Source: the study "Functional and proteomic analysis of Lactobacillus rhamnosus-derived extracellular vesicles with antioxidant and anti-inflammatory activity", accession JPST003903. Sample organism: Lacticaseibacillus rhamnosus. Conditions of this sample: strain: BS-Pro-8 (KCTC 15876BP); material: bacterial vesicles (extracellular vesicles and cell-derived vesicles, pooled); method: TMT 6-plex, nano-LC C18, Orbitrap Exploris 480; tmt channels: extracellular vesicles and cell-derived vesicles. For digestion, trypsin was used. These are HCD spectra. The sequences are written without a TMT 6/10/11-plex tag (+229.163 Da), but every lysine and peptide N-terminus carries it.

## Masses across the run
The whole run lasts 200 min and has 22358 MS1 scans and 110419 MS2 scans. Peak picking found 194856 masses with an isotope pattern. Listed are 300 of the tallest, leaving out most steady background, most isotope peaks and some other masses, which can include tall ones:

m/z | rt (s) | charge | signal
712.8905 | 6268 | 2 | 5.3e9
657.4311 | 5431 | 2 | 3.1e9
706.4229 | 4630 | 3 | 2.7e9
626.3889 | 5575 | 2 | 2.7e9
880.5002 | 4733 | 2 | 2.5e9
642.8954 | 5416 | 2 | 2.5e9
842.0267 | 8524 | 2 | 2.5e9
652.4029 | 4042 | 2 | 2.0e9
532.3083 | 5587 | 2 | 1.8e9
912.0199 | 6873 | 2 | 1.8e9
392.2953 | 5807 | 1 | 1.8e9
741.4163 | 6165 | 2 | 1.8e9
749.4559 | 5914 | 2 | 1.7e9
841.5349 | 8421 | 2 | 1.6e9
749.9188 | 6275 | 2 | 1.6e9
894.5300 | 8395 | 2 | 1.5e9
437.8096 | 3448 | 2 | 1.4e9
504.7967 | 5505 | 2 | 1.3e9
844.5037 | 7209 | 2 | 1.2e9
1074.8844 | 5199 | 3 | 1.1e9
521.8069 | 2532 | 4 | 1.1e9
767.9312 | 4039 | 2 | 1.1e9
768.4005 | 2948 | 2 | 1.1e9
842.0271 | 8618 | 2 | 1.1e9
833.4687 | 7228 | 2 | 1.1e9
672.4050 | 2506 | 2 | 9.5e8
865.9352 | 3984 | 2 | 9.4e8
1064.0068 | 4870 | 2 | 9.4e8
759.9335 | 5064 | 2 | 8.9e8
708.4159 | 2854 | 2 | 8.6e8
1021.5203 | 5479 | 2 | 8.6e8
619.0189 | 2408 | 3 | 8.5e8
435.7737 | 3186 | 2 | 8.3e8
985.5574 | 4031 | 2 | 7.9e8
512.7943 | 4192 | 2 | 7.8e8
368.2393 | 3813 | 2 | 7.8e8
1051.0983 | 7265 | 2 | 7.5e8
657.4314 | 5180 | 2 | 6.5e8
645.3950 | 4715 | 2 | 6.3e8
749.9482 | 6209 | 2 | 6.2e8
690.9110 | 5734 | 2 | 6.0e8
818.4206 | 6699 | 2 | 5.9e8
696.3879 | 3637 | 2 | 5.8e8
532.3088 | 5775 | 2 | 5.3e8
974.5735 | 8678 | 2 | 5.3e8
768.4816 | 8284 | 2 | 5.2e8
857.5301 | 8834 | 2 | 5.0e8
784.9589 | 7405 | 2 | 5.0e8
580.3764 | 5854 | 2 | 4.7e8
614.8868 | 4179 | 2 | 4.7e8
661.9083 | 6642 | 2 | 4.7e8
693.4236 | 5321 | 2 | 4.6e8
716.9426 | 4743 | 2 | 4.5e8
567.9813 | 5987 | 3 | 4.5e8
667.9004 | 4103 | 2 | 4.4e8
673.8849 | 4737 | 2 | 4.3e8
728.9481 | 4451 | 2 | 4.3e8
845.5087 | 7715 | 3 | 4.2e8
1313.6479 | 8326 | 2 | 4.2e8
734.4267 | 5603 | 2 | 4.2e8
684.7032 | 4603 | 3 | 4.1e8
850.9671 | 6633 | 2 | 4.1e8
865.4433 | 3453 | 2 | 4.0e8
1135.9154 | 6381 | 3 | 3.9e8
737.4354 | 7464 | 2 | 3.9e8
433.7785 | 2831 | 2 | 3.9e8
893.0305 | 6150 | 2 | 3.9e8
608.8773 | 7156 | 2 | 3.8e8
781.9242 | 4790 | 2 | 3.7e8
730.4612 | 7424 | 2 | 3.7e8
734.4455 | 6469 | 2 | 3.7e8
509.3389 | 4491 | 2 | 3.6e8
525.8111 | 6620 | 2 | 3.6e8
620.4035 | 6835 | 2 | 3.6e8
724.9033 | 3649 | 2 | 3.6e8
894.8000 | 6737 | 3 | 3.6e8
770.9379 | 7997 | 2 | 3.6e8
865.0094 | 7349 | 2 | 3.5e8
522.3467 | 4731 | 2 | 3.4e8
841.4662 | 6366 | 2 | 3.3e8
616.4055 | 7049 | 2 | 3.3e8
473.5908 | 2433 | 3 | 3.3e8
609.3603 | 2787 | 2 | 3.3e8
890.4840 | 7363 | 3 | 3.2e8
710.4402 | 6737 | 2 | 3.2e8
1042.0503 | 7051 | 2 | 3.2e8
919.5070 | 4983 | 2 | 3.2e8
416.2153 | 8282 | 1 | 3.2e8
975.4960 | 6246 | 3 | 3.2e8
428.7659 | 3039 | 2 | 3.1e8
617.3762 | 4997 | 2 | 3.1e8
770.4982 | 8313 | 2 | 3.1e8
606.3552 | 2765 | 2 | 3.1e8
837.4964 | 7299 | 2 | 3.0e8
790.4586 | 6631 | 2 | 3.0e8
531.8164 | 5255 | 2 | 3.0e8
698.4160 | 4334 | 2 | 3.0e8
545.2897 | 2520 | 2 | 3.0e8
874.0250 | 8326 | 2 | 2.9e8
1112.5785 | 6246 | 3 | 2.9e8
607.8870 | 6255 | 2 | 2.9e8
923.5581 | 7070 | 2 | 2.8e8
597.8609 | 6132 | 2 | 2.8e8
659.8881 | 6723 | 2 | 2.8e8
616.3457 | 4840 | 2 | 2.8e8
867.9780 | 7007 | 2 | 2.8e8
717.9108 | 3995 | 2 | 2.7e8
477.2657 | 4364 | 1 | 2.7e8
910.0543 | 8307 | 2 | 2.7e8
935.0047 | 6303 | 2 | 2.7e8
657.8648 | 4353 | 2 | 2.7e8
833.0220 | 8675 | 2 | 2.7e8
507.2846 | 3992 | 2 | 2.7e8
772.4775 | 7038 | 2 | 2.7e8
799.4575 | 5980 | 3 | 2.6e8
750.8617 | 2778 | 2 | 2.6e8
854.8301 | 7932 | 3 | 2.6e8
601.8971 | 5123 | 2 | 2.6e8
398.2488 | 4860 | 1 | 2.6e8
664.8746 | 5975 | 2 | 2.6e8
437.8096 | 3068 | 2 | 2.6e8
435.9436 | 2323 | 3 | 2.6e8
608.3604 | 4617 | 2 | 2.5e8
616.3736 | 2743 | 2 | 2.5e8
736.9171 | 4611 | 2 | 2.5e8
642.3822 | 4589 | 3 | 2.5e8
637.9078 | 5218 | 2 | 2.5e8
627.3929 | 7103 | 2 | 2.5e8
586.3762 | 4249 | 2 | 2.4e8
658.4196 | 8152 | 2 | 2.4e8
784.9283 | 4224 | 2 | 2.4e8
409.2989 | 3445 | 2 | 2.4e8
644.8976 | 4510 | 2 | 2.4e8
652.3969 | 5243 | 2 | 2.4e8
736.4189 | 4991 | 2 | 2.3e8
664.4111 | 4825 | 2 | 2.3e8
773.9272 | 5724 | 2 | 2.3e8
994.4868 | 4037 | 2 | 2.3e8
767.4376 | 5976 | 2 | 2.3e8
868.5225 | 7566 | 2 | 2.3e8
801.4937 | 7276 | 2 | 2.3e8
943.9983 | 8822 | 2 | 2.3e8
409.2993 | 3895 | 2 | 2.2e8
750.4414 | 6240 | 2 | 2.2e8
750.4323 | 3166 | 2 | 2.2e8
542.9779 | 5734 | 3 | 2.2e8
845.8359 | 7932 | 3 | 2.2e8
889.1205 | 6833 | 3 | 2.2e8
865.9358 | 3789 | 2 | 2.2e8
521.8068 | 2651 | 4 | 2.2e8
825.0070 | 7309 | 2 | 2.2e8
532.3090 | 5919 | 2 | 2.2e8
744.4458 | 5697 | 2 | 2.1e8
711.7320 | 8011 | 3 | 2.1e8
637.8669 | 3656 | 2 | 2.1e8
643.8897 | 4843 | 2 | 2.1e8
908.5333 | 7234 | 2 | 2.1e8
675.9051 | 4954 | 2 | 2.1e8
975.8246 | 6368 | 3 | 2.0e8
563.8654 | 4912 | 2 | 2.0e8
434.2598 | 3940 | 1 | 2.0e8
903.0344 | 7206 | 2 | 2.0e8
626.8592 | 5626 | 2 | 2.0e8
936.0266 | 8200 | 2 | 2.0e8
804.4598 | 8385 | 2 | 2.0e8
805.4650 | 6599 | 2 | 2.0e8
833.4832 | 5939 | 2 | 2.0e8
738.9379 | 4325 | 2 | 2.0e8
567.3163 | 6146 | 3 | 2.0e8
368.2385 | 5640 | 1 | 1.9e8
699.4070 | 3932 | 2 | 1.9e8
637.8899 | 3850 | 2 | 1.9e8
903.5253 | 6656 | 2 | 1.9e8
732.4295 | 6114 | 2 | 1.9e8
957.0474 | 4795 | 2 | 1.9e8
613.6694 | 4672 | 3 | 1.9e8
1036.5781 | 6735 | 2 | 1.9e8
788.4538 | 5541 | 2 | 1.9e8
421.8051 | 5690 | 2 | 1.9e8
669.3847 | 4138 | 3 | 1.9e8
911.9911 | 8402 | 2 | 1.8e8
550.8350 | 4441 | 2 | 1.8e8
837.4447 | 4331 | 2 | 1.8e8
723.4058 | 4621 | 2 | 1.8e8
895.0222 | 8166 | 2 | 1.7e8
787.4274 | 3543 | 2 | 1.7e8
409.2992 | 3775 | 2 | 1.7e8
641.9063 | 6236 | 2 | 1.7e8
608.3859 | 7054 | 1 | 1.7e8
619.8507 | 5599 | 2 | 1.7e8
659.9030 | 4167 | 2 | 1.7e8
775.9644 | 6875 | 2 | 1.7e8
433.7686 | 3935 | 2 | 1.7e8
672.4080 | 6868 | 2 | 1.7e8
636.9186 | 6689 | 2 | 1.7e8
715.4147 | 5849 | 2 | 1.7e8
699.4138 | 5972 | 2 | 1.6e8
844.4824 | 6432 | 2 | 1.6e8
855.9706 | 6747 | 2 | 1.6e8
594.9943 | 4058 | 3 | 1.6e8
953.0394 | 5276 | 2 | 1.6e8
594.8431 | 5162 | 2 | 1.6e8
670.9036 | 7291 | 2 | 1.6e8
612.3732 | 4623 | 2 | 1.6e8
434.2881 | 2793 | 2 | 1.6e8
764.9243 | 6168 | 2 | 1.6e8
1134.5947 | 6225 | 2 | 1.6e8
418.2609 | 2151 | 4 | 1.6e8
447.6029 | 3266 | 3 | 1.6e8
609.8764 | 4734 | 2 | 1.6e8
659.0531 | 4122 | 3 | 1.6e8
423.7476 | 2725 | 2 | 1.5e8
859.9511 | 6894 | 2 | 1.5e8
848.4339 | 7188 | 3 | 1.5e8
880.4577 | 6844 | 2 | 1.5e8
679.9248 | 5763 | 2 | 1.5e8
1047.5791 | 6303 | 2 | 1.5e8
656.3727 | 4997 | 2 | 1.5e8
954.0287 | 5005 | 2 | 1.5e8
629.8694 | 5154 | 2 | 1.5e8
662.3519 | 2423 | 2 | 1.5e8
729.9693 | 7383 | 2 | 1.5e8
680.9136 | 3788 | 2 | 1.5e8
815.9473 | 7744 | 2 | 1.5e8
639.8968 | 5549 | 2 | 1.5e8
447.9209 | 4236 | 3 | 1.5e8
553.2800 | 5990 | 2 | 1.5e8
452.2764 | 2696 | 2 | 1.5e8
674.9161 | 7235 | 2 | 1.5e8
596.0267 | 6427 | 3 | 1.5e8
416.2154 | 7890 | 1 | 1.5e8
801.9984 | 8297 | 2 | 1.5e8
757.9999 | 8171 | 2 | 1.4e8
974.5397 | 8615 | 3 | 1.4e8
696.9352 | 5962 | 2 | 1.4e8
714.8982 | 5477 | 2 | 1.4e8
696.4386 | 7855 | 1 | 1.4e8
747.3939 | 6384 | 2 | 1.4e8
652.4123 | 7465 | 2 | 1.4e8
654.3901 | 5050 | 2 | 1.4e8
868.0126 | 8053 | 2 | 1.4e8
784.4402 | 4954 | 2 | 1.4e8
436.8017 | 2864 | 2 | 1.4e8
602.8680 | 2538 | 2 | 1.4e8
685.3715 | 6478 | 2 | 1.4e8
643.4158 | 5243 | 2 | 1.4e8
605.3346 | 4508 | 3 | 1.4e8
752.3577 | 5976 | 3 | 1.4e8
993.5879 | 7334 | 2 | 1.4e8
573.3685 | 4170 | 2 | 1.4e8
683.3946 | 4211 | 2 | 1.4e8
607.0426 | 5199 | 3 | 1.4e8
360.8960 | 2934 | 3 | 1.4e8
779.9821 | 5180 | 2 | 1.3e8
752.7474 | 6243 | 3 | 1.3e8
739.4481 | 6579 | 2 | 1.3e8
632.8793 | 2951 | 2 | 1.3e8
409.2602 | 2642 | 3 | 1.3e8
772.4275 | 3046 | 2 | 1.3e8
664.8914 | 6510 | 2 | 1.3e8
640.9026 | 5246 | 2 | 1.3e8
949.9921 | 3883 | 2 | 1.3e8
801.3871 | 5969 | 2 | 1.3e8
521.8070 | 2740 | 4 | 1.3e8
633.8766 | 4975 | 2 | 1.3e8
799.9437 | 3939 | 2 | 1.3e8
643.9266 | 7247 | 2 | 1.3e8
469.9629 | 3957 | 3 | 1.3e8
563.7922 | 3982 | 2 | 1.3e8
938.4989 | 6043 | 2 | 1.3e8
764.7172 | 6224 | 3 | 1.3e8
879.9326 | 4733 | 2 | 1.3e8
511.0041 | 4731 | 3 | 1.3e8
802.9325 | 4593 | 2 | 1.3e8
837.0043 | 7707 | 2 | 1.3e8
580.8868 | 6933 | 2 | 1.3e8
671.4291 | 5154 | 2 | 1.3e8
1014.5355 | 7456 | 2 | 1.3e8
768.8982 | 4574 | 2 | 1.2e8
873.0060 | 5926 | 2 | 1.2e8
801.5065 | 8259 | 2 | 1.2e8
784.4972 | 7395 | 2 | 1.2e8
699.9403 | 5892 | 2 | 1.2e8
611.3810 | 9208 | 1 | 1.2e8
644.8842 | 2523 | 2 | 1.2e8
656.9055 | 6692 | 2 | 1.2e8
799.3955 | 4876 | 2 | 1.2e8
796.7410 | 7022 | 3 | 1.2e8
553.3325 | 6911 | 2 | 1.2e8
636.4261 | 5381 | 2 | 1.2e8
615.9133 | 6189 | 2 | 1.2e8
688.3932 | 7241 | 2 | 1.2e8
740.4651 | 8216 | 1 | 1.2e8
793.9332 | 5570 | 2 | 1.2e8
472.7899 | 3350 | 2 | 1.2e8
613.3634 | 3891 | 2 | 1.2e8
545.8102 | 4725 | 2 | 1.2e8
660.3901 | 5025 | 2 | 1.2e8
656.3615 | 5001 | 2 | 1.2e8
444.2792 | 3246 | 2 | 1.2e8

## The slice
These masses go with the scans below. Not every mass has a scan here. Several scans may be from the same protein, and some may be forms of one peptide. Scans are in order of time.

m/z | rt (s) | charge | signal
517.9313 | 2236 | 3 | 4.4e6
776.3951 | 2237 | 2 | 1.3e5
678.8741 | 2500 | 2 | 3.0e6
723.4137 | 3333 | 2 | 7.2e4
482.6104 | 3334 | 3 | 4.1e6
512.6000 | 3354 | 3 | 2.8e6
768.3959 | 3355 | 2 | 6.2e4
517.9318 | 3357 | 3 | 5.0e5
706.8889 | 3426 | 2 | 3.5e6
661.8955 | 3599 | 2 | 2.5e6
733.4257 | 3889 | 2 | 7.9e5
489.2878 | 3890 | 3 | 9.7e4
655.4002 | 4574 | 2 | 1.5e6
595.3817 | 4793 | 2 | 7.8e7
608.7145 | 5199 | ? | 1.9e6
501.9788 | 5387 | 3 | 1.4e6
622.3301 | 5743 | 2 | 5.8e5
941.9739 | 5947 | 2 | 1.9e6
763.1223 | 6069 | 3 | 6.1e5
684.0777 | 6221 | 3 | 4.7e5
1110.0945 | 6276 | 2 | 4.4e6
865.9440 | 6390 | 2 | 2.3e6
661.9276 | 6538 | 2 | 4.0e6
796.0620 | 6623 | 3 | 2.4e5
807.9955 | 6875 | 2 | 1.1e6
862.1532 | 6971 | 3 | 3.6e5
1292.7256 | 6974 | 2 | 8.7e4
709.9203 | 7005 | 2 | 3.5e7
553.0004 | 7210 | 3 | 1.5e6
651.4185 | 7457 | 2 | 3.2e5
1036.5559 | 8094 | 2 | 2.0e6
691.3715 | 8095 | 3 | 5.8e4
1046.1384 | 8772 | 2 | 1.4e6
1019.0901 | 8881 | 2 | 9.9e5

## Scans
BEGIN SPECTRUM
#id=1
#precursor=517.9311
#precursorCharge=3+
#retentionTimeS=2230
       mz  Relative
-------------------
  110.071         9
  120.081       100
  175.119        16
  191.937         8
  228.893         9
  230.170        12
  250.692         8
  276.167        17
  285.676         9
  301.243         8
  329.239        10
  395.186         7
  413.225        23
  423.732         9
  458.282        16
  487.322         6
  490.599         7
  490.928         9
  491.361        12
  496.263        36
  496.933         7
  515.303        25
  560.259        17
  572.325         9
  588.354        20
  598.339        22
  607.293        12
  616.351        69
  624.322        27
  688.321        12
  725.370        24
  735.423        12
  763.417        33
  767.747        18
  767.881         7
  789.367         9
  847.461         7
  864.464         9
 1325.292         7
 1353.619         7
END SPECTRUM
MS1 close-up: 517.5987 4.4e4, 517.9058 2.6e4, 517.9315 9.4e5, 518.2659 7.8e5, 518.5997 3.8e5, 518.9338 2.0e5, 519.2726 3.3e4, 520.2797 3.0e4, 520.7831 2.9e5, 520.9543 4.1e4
Ions assigned: y1 175.119 | y2 276.167 | y3 413.225 | y4 560.259 | y5 688.321 | y6 789.367 | y6^2+ 395.186 | b1 329.239 | b2 458.282 | b3 515.303 | b4 616.351 | b5 763.417 | b6 864.464 | y4-CH4SO 496.263 | y5-CH4SO 624.322 | y6-CH4SO 725.370 | b4-H2O 598.339 | a1 301.243 | a4 588.354 | a5 735.423 | immonium H 110.071 | immonium F 120.081 | tag ion 230.170
Candidate: VEGTFTQM[Oxidation]HTR
Probability: 99%
Alternatives: none found
Protein: Alpha-acetolactate decarboxylase (budA, A0A0J6TDR8)

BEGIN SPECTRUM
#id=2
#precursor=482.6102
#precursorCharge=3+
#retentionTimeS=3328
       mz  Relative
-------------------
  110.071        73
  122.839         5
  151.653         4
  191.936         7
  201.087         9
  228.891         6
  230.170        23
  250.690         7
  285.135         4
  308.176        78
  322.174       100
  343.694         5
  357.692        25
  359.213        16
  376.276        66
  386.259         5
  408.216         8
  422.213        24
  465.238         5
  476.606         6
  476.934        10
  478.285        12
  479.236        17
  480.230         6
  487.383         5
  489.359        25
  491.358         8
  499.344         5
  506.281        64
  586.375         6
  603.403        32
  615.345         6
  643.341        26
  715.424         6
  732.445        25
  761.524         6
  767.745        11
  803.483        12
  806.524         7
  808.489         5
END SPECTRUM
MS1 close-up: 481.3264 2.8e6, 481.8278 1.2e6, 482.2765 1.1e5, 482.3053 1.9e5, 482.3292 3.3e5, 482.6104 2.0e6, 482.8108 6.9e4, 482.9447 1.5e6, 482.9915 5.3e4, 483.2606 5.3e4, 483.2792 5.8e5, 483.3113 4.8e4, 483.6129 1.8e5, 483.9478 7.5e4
Ions assigned: y1 376.276 | y2 489.359 | y3 603.403 | y4 732.445 | y5 803.483 | b1 359.213 | b2 506.281 | b3 643.341 | b3^2+ 322.174 | b4^2+ 357.692 | b5^2+ 422.213 | b6^2+ 479.236 | y3-NH3 586.375 | y4-NH3 715.424 | a2 478.285 | a3 615.345 | p-H2O^3+ 476.606 | p-NH3^3+ 476.934 | AE internal 201.087 | FH internal 285.135 | immonium H 110.071 | tag ion 230.170
Candidate: EFHAENIK
Probability: 99%
Alternatives: none found
Protein: Alpha-acetolactate decarboxylase (budA, A0A0J6TDR8)

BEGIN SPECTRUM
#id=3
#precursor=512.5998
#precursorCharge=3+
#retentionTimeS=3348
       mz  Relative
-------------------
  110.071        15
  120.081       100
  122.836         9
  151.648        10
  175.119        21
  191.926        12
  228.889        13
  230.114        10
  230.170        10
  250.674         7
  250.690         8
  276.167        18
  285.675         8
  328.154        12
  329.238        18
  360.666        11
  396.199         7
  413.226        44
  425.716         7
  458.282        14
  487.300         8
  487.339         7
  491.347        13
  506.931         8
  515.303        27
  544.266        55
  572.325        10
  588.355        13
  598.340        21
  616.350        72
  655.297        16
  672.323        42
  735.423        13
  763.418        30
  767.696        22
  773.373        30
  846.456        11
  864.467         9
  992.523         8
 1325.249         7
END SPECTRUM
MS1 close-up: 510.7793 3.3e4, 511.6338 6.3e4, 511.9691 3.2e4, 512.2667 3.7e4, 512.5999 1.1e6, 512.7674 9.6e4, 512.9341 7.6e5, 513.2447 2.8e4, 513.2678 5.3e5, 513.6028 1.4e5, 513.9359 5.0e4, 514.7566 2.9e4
Compared with scan 1, this peptide measures about 15.99 Da lighter. The peaks in common include scan 1's b2, b3, b4, b5, b6, y1, y2 and y3. Shifted by that mass: scan 1's y4 to 544.266, y5 to 672.323, y6 to 773.373.
Ions assigned: y1 175.119 | y2 276.167 | y3 413.226 | y4 544.266 | y5 672.323 | y6 773.373 | b1 329.238 | b2 458.282 | b3 515.303 | b4 616.350 | b5 763.418 | b6 864.467 | b7 992.523 | y3-NH3 396.199 | y5-NH3 655.297 | y5-NH3^2+ 328.154 | b4-H2O 598.340 | b6-H2O 846.456 | a4 588.355 | a5 735.423 | TQ internal 230.114 | immonium H 110.071 | immonium F 120.081 | tag ion 230.170
Candidate: VEGTFTQMHTR
Probability: 99%
Alternatives: none found
Protein: Alpha-acetolactate decarboxylase (budA, A0A0J6TDR8)

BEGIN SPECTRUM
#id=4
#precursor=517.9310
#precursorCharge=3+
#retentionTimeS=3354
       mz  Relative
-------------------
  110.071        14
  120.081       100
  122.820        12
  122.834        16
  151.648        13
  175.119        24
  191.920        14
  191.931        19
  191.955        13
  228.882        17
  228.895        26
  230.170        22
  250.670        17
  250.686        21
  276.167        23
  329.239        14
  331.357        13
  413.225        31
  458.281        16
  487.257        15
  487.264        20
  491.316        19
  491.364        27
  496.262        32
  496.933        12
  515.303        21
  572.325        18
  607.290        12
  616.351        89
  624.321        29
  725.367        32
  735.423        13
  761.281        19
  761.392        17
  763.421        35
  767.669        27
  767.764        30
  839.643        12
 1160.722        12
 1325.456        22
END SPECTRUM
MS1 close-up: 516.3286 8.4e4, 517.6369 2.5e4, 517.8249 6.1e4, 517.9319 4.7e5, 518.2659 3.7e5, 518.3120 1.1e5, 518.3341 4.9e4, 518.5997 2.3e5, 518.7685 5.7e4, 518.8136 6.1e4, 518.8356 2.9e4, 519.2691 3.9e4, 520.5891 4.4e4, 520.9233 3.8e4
Same precursor as scan 1, but 19 min later. Shared peaks include scan 1's b1, b2, b3, b4, b5, y1, y2 and y3.
Ions assigned: y1 175.119 | y2 276.167 | y3 413.225 | b1 329.239 | b2 458.281 | b3 515.303 | b4 616.351 | b5 763.421 | y4-CH4SO 496.262 | y5-CH4SO 624.321 | y6-CH4SO 725.367 | a5 735.423 | immonium H 110.071 | immonium F 120.081 | tag ion 230.170
Candidate: VEGTFTQM[Oxidation]HTR
Probability: 99%
Alternatives: none found
Protein: Alpha-acetolactate decarboxylase (budA, A0A0J6TDR8)

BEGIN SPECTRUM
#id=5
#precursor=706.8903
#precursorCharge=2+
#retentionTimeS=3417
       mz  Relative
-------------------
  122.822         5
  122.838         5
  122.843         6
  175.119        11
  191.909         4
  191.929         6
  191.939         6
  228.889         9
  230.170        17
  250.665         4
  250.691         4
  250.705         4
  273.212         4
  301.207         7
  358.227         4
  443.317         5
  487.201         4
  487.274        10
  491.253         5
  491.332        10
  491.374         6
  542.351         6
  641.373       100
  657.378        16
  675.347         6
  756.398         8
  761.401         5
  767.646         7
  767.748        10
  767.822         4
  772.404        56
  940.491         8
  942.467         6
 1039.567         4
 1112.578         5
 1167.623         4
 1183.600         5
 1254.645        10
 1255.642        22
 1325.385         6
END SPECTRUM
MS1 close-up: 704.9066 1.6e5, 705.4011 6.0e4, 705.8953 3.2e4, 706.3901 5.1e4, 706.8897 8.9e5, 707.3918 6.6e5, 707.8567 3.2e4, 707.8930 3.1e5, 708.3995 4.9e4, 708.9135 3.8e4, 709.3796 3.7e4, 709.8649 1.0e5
Ions assigned: y1 175.119 | y6 641.373 | y7 756.398 | y9 942.467 | y11 1112.578 | b1 301.207 | b2 358.227 | b4 542.351 | b5 657.378 | b6 772.404 | b8 940.491 | b9 1039.567 | b10 1167.623 | a1 273.212 | a3 443.317 | tag ion 230.170
Candidate: AGIADDPAVQAR
Probability: 99%
Alternatives: none found
Protein: Uncharacterized protein (E6L36_12660, A0A508Z3H9)

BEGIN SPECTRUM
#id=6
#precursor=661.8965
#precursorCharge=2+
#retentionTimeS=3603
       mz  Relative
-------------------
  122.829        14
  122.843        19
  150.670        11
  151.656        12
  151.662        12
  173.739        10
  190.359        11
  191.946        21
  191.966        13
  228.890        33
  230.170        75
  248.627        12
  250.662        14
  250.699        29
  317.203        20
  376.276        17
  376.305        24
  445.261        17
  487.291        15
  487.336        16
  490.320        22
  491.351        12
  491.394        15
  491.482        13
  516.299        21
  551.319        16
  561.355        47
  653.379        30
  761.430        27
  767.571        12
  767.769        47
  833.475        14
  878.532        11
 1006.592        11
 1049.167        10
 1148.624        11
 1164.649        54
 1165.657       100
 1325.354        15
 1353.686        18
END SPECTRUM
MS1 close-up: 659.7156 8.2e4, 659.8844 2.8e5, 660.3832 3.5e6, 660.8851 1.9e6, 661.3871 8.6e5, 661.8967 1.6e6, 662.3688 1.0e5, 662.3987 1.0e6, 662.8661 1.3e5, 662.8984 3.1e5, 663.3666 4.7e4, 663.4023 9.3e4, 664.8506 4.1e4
Ions assigned: y1 376.276 | y2 490.320 | y3 561.355 | y6 878.532 | y7 1006.592 | b1 317.203 | b2 445.261 | b3 516.299 | b6 833.475 | p-NH3^2+ 653.379 | tag ion 230.170
Candidate: SQAFVANK
Probability: 99%
Alternatives: none found
Protein: Nucleoid occlusion protein (noc, A0A0D6U9B6)

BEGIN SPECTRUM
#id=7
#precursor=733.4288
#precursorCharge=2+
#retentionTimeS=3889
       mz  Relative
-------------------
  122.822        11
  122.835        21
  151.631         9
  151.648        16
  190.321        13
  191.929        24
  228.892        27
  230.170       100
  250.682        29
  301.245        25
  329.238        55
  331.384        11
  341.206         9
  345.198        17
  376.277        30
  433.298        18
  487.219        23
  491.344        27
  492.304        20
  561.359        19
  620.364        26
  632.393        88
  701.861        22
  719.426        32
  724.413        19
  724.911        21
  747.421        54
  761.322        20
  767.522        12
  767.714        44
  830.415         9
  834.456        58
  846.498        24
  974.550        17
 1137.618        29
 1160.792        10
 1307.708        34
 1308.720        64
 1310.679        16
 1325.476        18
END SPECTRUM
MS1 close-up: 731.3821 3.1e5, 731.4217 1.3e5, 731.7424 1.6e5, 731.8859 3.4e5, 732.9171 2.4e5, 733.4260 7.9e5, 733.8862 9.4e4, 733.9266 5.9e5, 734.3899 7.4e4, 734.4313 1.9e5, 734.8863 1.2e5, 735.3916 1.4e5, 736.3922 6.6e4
Ions assigned: y1 376.277 | y2 433.298 | y3 561.359 | y4 632.393 | y5 747.421 | y6 846.498 | y7 974.550 | y8 1137.618 | b1 329.238 | b2 492.304 | b3 620.364 | b4 719.426 | b5 834.456 | a1 301.245 | p-H2O^2+ 724.413 | p-NH3^2+ 724.911 | tag ion 230.170
Candidate: VYQVN[Deamidated]AQGK
Probability: 99%
Alternatives: none found
Protein: Alpha-acetolactate decarboxylase (budA, A0A0J6TDR8)

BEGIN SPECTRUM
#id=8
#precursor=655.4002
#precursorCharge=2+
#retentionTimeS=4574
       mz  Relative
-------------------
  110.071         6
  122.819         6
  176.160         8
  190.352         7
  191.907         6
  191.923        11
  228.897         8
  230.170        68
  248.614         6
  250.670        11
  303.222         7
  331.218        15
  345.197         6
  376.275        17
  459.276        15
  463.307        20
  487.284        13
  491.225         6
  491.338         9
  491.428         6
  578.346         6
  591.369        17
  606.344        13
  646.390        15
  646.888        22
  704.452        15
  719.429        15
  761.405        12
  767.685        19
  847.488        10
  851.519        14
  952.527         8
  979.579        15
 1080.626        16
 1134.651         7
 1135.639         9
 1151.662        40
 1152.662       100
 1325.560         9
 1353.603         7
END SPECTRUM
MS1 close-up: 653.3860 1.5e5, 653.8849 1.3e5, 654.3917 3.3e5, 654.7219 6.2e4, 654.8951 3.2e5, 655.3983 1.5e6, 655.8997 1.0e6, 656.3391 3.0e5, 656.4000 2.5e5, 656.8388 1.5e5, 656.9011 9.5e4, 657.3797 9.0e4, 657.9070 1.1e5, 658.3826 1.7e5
Ions assigned: y1 376.275 | y2 463.307 | y3 591.369 | y4 704.452 | y5 851.519 | y6 979.579 | b1 331.218 | b2 459.276 | b3 606.344 | b4 719.429 | b5 847.488 | a1 303.222 | a3 578.346 | p-H2O^2+ 646.390 | p-NH3^2+ 646.888 | tag ion 230.170
Candidate: TQFLQSK
Probability: 99%
Alternatives: none found
Protein: Uncharacterized protein (E6L36_12660, A0A508Z3H9)

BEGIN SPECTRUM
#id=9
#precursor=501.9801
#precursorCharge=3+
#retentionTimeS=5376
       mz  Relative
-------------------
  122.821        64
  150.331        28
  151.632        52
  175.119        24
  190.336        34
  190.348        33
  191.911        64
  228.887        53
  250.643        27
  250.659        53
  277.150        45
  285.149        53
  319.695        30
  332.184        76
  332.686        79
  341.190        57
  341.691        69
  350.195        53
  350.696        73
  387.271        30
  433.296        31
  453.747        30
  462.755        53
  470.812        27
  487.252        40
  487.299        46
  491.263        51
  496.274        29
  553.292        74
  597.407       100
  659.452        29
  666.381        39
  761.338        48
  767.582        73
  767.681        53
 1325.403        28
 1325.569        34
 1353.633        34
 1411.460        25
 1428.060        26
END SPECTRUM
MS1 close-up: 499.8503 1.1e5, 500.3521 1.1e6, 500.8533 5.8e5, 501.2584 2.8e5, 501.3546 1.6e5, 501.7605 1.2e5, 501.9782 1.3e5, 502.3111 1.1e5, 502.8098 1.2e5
Ions assigned: y1 175.119 | y3 387.271 | y5 597.407 | b2 496.274 | b3 553.292 | b3^2+ 277.150 | b4 666.381
Candidate: EHGLLQPIIVR
Probability: 70%
Alternatives: none found
Protein: Nucleoid occlusion protein (noc, A0A0D6U9B6), if the peptide is right

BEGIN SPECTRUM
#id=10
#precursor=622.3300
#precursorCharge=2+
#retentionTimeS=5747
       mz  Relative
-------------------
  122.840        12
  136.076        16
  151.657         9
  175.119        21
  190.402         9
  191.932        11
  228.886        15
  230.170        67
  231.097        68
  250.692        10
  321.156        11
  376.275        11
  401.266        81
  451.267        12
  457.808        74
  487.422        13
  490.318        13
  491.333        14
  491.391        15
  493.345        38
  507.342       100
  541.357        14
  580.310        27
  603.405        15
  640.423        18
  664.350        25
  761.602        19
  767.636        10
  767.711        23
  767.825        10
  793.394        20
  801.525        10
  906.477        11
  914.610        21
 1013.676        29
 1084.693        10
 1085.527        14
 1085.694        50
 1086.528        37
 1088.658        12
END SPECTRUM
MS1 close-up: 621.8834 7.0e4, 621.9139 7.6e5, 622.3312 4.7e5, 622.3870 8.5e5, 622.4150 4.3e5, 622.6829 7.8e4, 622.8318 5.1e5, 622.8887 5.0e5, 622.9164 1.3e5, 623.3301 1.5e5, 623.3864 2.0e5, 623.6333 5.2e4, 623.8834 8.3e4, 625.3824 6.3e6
Ions assigned: y1 175.119 | y3 451.267 | y4 580.310 | b4 664.350 | b5 793.394 | b6 906.477 | y2-NH3 321.156 | immonium Y 136.076 | tag ion 230.170
Candidate: TAFDELYR
Probability: 90%
Alternatives: none found
Protein: ABC transporter ATP-binding protein (CYJ91_05045, A0AAP8J104)

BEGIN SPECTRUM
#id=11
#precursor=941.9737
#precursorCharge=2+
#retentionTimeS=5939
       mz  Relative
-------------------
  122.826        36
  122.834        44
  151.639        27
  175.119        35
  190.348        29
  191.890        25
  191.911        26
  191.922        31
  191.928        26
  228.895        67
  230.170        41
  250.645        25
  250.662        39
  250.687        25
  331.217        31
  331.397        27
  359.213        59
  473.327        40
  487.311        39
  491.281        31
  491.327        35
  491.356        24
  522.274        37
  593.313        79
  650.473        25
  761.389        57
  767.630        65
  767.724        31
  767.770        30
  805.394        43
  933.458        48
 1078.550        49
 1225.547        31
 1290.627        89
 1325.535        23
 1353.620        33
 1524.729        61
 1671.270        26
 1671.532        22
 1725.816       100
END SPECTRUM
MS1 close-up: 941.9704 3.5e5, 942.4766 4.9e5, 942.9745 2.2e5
Ions assigned: y1 175.119 | y9 1078.550 | y11 1290.627 | y13 1524.729 | b1 359.213 | b2 522.274 | b3 593.313 | b5 805.394 | b6 933.458 | b8 1225.547 | a1 331.217 | tag ion 230.170
Candidate: EYAPDQYEIIAGER
Probability: 99%
Alternatives: none found
Protein: Nucleoid occlusion protein (noc, A0A0D6U9B6)

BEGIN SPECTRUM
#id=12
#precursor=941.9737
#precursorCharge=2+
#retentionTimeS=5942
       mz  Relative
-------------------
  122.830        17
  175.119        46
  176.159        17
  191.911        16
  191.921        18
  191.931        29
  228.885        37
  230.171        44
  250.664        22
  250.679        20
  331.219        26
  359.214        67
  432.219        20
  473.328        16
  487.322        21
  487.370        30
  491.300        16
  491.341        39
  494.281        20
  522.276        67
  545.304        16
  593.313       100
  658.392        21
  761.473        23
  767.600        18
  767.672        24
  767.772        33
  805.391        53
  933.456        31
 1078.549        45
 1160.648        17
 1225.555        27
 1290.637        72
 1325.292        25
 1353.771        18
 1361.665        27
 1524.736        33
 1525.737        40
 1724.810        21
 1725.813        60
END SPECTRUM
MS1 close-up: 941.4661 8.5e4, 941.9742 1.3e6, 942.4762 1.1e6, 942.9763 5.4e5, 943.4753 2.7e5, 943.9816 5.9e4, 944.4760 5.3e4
The same precursor as scan 11 and at about the same time. Recurring here: scan 11's b3, b5, b6, b8, y1, y9, y11 and y13.
Ions assigned: y1 175.119 | y4 432.219 | y5 545.304 | y6 658.392 | y9 1078.549 | y11 1290.637 | y12 1361.665 | y13 1524.736 | b1 359.214 | b2 522.276 | b3 593.313 | b5 805.391 | b6 933.456 | b8 1225.555 | a1 331.219 | a2 494.281 | tag ion 230.171 | y13 M+1 1525.737
Candidate: EYAPDQYEIIAGER
Probability: 99%
Alternatives: none found
Protein: Nucleoid occlusion protein (noc, A0A0D6U9B6)

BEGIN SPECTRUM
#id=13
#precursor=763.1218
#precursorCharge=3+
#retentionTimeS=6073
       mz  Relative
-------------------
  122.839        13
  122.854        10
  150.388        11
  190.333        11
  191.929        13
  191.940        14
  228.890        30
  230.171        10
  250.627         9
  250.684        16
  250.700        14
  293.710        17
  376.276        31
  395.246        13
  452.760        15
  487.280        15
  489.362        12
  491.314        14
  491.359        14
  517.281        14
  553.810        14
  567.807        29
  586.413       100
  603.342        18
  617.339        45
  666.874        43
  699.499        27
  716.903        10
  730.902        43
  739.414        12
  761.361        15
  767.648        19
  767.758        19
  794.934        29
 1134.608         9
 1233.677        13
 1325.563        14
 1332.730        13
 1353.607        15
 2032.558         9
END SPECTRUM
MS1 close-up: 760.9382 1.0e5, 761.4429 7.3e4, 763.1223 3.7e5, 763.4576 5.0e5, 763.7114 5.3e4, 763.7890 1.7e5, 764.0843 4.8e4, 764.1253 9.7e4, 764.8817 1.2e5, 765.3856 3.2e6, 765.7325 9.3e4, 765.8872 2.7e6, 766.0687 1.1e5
Ions assigned: y1 376.276 | y2 489.362 | y3 586.413 | y3^2+ 293.710 | y4 699.499 | b3^2+ 395.246 | b4^2+ 452.760 | b5^2+ 517.281 | b6 1134.608 | b6^2+ 567.807 | b7 1233.677 | b7^2+ 617.339 | b8 1332.730 | b8^2+ 666.874 | b9^2+ 730.902 | b10^2+ 794.934 | tag ion 230.171
Candidate: KSDDETVVQQLPLK
Probability: 99%
Alternatives: none found
Protein: Nucleoid occlusion protein (noc, A0A0D6U9B6)

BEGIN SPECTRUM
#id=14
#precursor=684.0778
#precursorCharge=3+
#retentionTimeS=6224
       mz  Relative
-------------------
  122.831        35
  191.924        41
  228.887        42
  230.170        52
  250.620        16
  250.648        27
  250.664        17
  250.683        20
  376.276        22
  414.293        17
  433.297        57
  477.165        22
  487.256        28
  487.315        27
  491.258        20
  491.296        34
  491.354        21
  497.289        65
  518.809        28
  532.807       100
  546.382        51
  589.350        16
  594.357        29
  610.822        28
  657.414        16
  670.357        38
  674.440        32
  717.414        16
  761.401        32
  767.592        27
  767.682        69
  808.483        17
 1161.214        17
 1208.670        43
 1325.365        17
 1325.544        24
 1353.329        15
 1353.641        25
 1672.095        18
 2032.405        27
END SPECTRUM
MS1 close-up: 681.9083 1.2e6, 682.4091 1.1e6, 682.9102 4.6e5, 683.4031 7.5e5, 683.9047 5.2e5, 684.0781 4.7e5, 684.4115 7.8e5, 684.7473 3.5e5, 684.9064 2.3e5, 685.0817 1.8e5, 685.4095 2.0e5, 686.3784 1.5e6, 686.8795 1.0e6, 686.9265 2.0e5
Ions assigned: y1 376.276 | y2 433.297 | y3 546.382 | y4 674.440 | b3 594.357 | b5 808.483 | b7^2+ 497.289 | b8^2+ 532.807 | b9^2+ 589.350 | y4-NH3 657.414 | tag ion 230.170
Candidate: LNHLTQGALAQQLGK
Probability: 99%
Alternatives: none found
Protein: Nucleoid occlusion protein (noc, A0A0D6U9B6)

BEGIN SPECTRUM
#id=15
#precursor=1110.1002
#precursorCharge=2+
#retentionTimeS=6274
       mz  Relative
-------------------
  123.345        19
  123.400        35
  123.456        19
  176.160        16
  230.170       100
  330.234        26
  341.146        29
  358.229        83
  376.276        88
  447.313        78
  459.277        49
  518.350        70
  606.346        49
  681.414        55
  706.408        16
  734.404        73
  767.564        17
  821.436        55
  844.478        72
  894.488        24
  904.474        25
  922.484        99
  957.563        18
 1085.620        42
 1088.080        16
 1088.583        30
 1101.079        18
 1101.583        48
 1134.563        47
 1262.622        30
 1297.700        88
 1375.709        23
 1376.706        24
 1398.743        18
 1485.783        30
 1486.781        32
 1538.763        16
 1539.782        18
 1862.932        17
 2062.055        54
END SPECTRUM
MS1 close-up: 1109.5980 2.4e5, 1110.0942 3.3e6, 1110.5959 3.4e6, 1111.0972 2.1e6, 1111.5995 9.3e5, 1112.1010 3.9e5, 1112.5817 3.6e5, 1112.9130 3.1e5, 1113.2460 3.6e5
Ions assigned: y1 376.276 | y2 447.313 | y3 518.350 | y4 681.414 | y5 844.478 | y6 957.563 | y7 1085.620 | y9 1297.700 | y10 1398.743 | y11 1485.783 | b1 358.229 | b2 459.277 | b3 606.346 | b4 734.404 | b5 821.436 | b6 922.484 | b8 1134.563 | b9 1262.622 | b10 1375.709 | b11 1538.763 | b6-H2O 904.474 | a1 330.234 | a4 706.408 | a6 894.488 | p-H2O^2+ 1101.079 | p-NH3^2+ 1101.583 | PDQ internal 341.146 | tag ion 230.170 | b10 M+1 1376.706 | y11 M+1 1486.781
Candidate: QTFQSTPDQIYYAAK
Probability: 90%
Alternatives: none found
Protein: Carbohydrate ABC transporter permease (CYJ91_04445, A0AAP8J238)

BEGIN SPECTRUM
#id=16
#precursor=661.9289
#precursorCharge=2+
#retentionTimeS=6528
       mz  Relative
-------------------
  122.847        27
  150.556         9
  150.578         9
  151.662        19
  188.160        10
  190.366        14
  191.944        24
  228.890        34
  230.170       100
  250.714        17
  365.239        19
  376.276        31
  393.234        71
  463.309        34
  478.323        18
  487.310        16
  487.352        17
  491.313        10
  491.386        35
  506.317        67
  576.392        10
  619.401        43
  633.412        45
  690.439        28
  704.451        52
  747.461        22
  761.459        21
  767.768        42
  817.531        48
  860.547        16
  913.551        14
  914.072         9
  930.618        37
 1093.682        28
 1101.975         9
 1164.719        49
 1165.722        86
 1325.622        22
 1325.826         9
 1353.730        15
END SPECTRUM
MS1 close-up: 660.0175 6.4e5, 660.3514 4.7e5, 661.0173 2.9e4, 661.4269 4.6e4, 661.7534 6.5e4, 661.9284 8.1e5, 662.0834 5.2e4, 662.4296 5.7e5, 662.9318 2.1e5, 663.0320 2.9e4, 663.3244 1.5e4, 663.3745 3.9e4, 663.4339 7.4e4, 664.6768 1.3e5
Ions assigned: y1 376.276 | y2 463.309 | y3 576.392 | y4 633.412 | y5 704.451 | y6 817.531 | y7 930.618 | b1 393.234 | b2 506.317 | b3 619.401 | b4 690.439 | b5 747.461 | b6 860.547 | a1 365.239 | a2 478.323 | tag ion 230.170
Candidate: YIIAGISK
Probability: 99%
Alternatives: none found
Protein: Carbohydrate ABC transporter permease (CYJ91_04445, A0AAP8J238)

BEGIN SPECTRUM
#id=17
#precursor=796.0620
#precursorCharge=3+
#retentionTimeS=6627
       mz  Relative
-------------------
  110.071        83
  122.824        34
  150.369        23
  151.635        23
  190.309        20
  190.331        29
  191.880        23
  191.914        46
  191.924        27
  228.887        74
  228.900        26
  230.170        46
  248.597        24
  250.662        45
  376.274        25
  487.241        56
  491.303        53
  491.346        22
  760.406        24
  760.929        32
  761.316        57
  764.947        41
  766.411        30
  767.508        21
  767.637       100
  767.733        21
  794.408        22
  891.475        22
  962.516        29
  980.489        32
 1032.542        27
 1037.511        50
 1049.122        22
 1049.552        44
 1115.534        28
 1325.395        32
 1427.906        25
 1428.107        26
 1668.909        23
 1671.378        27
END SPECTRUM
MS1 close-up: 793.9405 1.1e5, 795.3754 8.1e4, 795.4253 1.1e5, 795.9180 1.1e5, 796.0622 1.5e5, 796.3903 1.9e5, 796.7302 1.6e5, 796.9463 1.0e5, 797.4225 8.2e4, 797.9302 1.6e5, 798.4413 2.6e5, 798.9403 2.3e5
Ions assigned: y1 376.274 | y5 794.408 | y6 980.489 | y7 1037.511 | b6 891.475 | b7 962.516 | b8 1049.552 | immonium H 110.071 | tag ion 230.170
Candidate: ANFDTLASHYGWSDSEK
Probability: 90%
Alternatives: none found
Protein: Uncharacterized protein (E6L36_12660, A0A508Z3H9)

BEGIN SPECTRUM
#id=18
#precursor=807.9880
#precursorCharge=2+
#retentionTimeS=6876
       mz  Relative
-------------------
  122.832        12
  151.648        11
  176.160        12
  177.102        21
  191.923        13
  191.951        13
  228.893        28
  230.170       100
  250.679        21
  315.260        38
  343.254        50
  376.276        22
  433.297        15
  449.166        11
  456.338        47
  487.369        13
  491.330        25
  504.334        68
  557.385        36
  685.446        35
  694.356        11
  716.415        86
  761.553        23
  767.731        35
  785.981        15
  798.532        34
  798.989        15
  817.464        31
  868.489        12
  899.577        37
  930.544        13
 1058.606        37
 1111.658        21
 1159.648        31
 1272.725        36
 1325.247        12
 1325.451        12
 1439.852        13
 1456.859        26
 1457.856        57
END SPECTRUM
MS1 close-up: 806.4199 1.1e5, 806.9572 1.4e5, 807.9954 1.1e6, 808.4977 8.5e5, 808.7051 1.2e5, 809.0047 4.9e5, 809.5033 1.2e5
Ions assigned: y1 376.276 | y2 433.297 | y3 504.334 | y5 716.415 | y6 817.464 | y7 930.544 | y9 1058.606 | y10 1159.648 | y11 1272.725 | b1 343.254 | b2 456.338 | b3 557.385 | b5 685.446 | b6 798.532 | b7 899.577 | b9 1111.658 | a1 315.260 | p-H2O^2+ 798.989 | tag ion 230.170
Candidate: ILTGALTPDAGK
Probability: 90%
Alternatives: none found
Protein: ABC transporter ATP-binding protein (CYJ91_05045, A0AAP8J104)

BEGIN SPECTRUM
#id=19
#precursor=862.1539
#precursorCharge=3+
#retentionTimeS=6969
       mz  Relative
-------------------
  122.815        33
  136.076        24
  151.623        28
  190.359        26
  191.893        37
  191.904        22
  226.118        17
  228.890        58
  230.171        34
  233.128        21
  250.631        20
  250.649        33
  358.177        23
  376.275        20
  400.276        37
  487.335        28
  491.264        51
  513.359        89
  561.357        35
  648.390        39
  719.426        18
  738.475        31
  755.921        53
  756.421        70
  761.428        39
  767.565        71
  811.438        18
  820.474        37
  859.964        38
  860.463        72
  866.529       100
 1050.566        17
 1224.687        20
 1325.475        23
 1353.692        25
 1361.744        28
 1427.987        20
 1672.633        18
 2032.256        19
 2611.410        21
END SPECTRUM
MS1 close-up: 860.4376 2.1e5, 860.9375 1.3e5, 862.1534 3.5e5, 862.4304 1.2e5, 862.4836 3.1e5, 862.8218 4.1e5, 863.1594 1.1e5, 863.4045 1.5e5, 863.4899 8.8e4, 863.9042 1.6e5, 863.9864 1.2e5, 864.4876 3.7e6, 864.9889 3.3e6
Ions assigned: y1 376.275 | y3 561.357 | y4 648.390 | y5 719.426 | y6 820.474 | y8 1050.566 | y11 1361.744 | y13^2+ 811.438 | y14^2+ 859.964 | b2 400.276 | b3 513.359 | b5 738.475 | b6 866.529 | PPY internal 358.177 | immonium Y 136.076 | tag ion 230.171 | y14^2+ M+1 860.463
Candidate: AVLPQQPPYPTLTETASGQK
Probability: 99%
Alternatives: none found
Protein: Alpha-acetolactate decarboxylase (budA, A0A0J6TDR8)

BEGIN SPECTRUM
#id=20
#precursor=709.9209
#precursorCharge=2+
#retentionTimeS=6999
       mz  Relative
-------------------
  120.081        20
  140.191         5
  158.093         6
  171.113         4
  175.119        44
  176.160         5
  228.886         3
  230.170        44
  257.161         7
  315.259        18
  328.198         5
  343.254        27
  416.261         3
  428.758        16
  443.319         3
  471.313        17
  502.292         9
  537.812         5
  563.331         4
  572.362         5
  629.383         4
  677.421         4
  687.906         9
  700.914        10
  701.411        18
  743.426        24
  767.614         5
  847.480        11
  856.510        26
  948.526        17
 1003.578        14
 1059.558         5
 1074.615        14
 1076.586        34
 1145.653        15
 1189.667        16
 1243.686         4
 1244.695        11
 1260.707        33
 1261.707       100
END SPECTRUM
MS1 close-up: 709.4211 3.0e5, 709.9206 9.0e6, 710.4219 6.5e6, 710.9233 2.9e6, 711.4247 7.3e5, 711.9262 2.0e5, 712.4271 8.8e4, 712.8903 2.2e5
Ions assigned: y1 175.119 | y4 416.261 | y5 563.331 | y8 847.480 | y9 948.526 | y10 1076.586 | b1 343.254 | b2 471.313 | b3 572.362 | b4 629.383 | b5 743.426 | b6 856.510 | b7 1003.578 | b8 1074.615 | b9 1145.653 | y1-NH3 158.093 | y2-NH3 257.161 | y3-NH3 328.198 | y10-NH3 1059.558 | a1 315.259 | a2 443.319 | p-H2O^2+ 700.914 | p-NH3^2+ 701.411 | AV internal 171.113 | immonium F 120.081 | tag ion 230.170
Candidate: LQTGNLFAAVR
Probability: 99%
Alternatives: none found
Protein: Alpha-acetolactate decarboxylase (budA, A0A0J6TDR8)

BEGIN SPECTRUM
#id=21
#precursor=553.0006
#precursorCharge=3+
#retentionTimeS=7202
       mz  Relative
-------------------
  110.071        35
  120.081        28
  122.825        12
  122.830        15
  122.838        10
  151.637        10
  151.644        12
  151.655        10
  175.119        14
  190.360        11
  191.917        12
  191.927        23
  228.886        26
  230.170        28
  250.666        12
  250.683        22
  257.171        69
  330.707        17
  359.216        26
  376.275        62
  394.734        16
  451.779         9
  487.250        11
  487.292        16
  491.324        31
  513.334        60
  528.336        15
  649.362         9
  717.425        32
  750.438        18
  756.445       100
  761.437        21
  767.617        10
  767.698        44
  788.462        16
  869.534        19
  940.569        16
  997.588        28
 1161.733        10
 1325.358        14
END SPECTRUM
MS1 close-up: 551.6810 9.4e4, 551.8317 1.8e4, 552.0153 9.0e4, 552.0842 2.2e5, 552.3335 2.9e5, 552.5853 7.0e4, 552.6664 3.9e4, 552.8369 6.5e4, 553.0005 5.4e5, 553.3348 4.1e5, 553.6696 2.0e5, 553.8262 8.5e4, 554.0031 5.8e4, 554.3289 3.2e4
Ions assigned: y1 376.275 | y2 513.334 | y2^2+ 257.171 | y3^2+ 330.707 | y4 717.425 | y4^2+ 359.216 | y5 788.462 | y5^2+ 394.734 | b3 528.336 | b5 756.445 | b6 869.534 | b7 940.569 | b8 997.588 | y10-NH3^2+ 649.362 | immonium H 110.071 | immonium F 120.081 | tag ion 230.170
Candidate: LQGLDLAGFHK
Probability: 99%
Alternatives: none found
Protein: Alpha-acetolactate decarboxylase (budA, A0A0J6TDR8)

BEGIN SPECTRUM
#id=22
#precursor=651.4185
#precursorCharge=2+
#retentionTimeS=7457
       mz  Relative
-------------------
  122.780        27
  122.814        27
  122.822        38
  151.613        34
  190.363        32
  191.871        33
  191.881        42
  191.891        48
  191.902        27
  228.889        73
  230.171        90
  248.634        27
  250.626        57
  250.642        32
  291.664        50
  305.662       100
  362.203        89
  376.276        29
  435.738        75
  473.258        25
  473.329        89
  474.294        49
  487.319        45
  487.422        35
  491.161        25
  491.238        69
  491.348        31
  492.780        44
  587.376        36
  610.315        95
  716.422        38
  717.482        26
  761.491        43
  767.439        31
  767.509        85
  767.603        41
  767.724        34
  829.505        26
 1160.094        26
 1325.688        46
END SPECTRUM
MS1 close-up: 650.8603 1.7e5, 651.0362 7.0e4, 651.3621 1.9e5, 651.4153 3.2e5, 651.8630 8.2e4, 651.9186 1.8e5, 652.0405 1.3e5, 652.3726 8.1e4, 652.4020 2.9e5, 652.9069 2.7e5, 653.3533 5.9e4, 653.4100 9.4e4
Ions assigned: y1 376.276 | y2 473.329 | b2 474.294 | b3 587.376 | b4 716.422 | b5 829.505 | tag ion 230.171
Candidate: MIIEIPK
Probability: 70%
Alternatives: none found
Protein: Nucleoid occlusion protein (noc, A0A0D6U9B6), if the peptide is right

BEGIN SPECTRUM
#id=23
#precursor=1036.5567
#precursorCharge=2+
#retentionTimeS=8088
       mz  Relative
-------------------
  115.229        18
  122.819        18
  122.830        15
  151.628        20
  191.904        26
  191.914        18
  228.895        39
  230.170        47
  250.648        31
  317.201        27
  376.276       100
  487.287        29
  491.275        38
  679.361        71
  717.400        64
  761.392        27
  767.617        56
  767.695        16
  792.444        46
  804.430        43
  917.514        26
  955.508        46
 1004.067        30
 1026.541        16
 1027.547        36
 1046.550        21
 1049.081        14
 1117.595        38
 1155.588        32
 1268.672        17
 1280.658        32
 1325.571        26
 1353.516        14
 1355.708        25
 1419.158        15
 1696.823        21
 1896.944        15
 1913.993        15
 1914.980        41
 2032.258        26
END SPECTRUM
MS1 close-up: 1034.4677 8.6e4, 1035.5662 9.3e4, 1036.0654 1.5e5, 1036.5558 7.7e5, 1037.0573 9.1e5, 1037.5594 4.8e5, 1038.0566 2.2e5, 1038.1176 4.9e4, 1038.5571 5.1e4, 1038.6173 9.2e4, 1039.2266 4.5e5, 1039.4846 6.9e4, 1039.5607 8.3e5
Ions assigned: y1 376.276 | y4 717.400 | y5 804.430 | y6 917.514 | y7 1046.550 | y8 1117.595 | y9 1280.658 | b1 317.201 | b4 679.361 | b5 792.444 | b6 955.508 | b7 1026.541 | b8 1155.588 | b9 1268.672 | b10 1355.708 | b13 1696.823 | p-H2O^2+ 1027.547 | tag ion 230.170
Candidate: SFSQLYAELSPEDK
Probability: 99%
Alternatives: none found
Protein: Uncharacterized protein (E6L36_12660, A0A508Z3H9)

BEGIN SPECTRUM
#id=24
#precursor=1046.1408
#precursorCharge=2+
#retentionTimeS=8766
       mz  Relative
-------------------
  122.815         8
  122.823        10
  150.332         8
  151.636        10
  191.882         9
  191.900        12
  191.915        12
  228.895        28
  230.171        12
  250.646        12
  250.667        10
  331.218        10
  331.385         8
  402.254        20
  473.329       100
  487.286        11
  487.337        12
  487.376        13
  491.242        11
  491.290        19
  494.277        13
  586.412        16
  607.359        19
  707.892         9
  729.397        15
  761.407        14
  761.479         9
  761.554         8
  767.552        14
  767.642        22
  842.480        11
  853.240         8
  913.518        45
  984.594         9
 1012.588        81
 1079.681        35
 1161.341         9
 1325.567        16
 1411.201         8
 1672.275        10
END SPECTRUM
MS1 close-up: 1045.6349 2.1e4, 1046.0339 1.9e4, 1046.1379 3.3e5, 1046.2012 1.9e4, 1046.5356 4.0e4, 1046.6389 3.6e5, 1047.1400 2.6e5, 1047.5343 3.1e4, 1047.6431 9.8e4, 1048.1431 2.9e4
Ions assigned: y2 473.329 | y3 586.412 | y7 1079.681 | b1 331.218 | b2 402.254 | b5 729.397 | b6 842.480 | b7 913.518 | b8 1012.588 | a8 984.594 | PPIW internal 494.277 | PPIWI internal 607.359 | tag ion 230.171
Candidate: TAPETIAVPPIWIPK
Probability: 95%
Alternatives: none found
Protein: Carbohydrate ABC transporter permease (CYJ91_04445, A0AAP8J238)

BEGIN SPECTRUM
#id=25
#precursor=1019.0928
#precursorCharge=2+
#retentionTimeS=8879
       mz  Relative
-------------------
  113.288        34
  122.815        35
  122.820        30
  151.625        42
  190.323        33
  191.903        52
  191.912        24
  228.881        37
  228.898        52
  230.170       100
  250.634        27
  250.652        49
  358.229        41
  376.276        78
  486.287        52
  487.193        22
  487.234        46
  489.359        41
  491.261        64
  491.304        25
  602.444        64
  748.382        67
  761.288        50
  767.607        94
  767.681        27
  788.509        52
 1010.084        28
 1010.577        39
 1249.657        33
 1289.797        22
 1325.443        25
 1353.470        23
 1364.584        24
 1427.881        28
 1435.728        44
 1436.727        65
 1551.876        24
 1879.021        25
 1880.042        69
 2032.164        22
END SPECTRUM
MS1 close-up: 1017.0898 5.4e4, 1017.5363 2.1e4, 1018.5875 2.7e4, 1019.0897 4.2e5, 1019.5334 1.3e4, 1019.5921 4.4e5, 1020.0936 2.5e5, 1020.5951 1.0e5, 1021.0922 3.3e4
Ions assigned: y1 376.276 | y2 489.359 | y3 602.444 | y5 788.509 | y10 1289.797 | y12 1551.876 | b1 358.229 | b2 486.287 | b4 748.382 | b9 1249.657 | b11 1435.728 | p-H2O^2+ 1010.084 | p-NH3^2+ 1010.577 | tag ion 230.170 | b11 M+1 1436.727
Candidate: QQFDTTSLVADILK
Probability: 99%
Alternatives: none found
Protein: Alpha-acetolactate decarboxylase (budA, A0A0J6TDR8)

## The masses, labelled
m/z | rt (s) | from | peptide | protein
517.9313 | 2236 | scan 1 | VEGTFTQM[Oxidation]HTR | budA
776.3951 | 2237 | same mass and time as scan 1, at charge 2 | VEGTFTQM[Oxidation]HTR | budA
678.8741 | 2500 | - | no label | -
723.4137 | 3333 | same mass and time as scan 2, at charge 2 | EFHAENIK | budA
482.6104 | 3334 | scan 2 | EFHAENIK | budA
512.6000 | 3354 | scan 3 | VEGTFTQMHTR | budA
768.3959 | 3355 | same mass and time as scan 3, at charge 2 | VEGTFTQMHTR | budA
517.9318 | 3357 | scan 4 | VEGTFTQM[Oxidation]HTR | budA
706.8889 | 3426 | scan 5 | AGIADDPAVQAR | Uncharacterized protein (A0A508Z3H9)
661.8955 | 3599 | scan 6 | SQAFVANK | noc
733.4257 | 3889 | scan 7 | VYQVN[Deamidated]AQGK | budA
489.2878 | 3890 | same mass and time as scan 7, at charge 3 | VYQVN[Deamidated]AQGK | budA
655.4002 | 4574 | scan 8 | TQFLQSK | Uncharacterized protein (A0A508Z3H9)
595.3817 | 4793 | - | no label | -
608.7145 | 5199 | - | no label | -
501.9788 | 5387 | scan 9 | EHGLLQPIIVR (uncertain) | noc, if the peptide is right
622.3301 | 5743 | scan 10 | TAFDELYR | ABC transporter ATP-binding protein (A0AAP8J104)
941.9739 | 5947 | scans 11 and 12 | EYAPDQYEIIAGER | noc
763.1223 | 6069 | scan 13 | KSDDETVVQQLPLK | noc
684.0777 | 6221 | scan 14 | LNHLTQGALAQQLGK | noc
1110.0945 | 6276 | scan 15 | QTFQSTPDQIYYAAK | Carbohydrate ABC transporter permease (A0AAP8J238)
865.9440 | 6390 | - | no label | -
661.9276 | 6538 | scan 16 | YIIAGISK | Carbohydrate ABC transporter permease (A0AAP8J238)
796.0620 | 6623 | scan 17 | ANFDTLASHYGWSDSEK | Uncharacterized protein (A0A508Z3H9)
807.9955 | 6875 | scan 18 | ILTGALTPDAGK | ABC transporter ATP-binding protein (A0AAP8J104)
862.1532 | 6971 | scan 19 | AVLPQQPPYPTLTETASGQK | budA
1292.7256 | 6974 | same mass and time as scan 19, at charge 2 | AVLPQQPPYPTLTETASGQK | budA
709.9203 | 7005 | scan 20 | LQTGNLFAAVR | budA
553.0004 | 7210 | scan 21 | LQGLDLAGFHK | budA
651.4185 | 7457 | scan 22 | MIIEIPK (uncertain) | noc, if the peptide is right
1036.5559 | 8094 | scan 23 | SFSQLYAELSPEDK | Uncharacterized protein (A0A508Z3H9)
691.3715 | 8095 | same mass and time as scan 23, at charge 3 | SFSQLYAELSPEDK | Uncharacterized protein (A0A508Z3H9)
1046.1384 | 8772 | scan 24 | TAPETIAVPPIWIPK | Carbohydrate ABC transporter permease (A0AAP8J238)
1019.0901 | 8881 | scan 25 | QQFDTTSLVADILK | budA

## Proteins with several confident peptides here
- Scans 1, 2, 3, 4, 7, 19, 20, 21 and 25: 7 peptides of Alpha-acetolactate decarboxylase (budA, A0A0J6TDR8). These scans cover residues 54-62, 88-98, 104-153 and 220-233 of its 236 residues.
- Scans 5, 8, 17 and 23: 4 peptides of Uncharacterized protein (E6L36_12660, A0A508Z3H9). These scans cover residues 82-131 of its 202 residues.
- Scans 6, 11, 12, 13 and 14: 4 peptides of Nucleoid occlusion protein (noc, A0A0D6U9B6). These scans cover residues 10-23, 61-74 and 128-150 of its 275 residues. Scans 9 and 22 may belong here too.
- Scans 10 and 18: 2 peptides of ABC transporter ATP-binding protein (CYJ91_05045, A0AAP8J104). These scans cover residues 48-59 and 89-96 of its 515 residues.
- Scans 15, 16 and 24: 3 peptides of Carbohydrate ABC transporter permease (CYJ91_04445, A0AAP8J238). These scans cover residues 35-49, 156-170 and 261-268 of its 273 residues.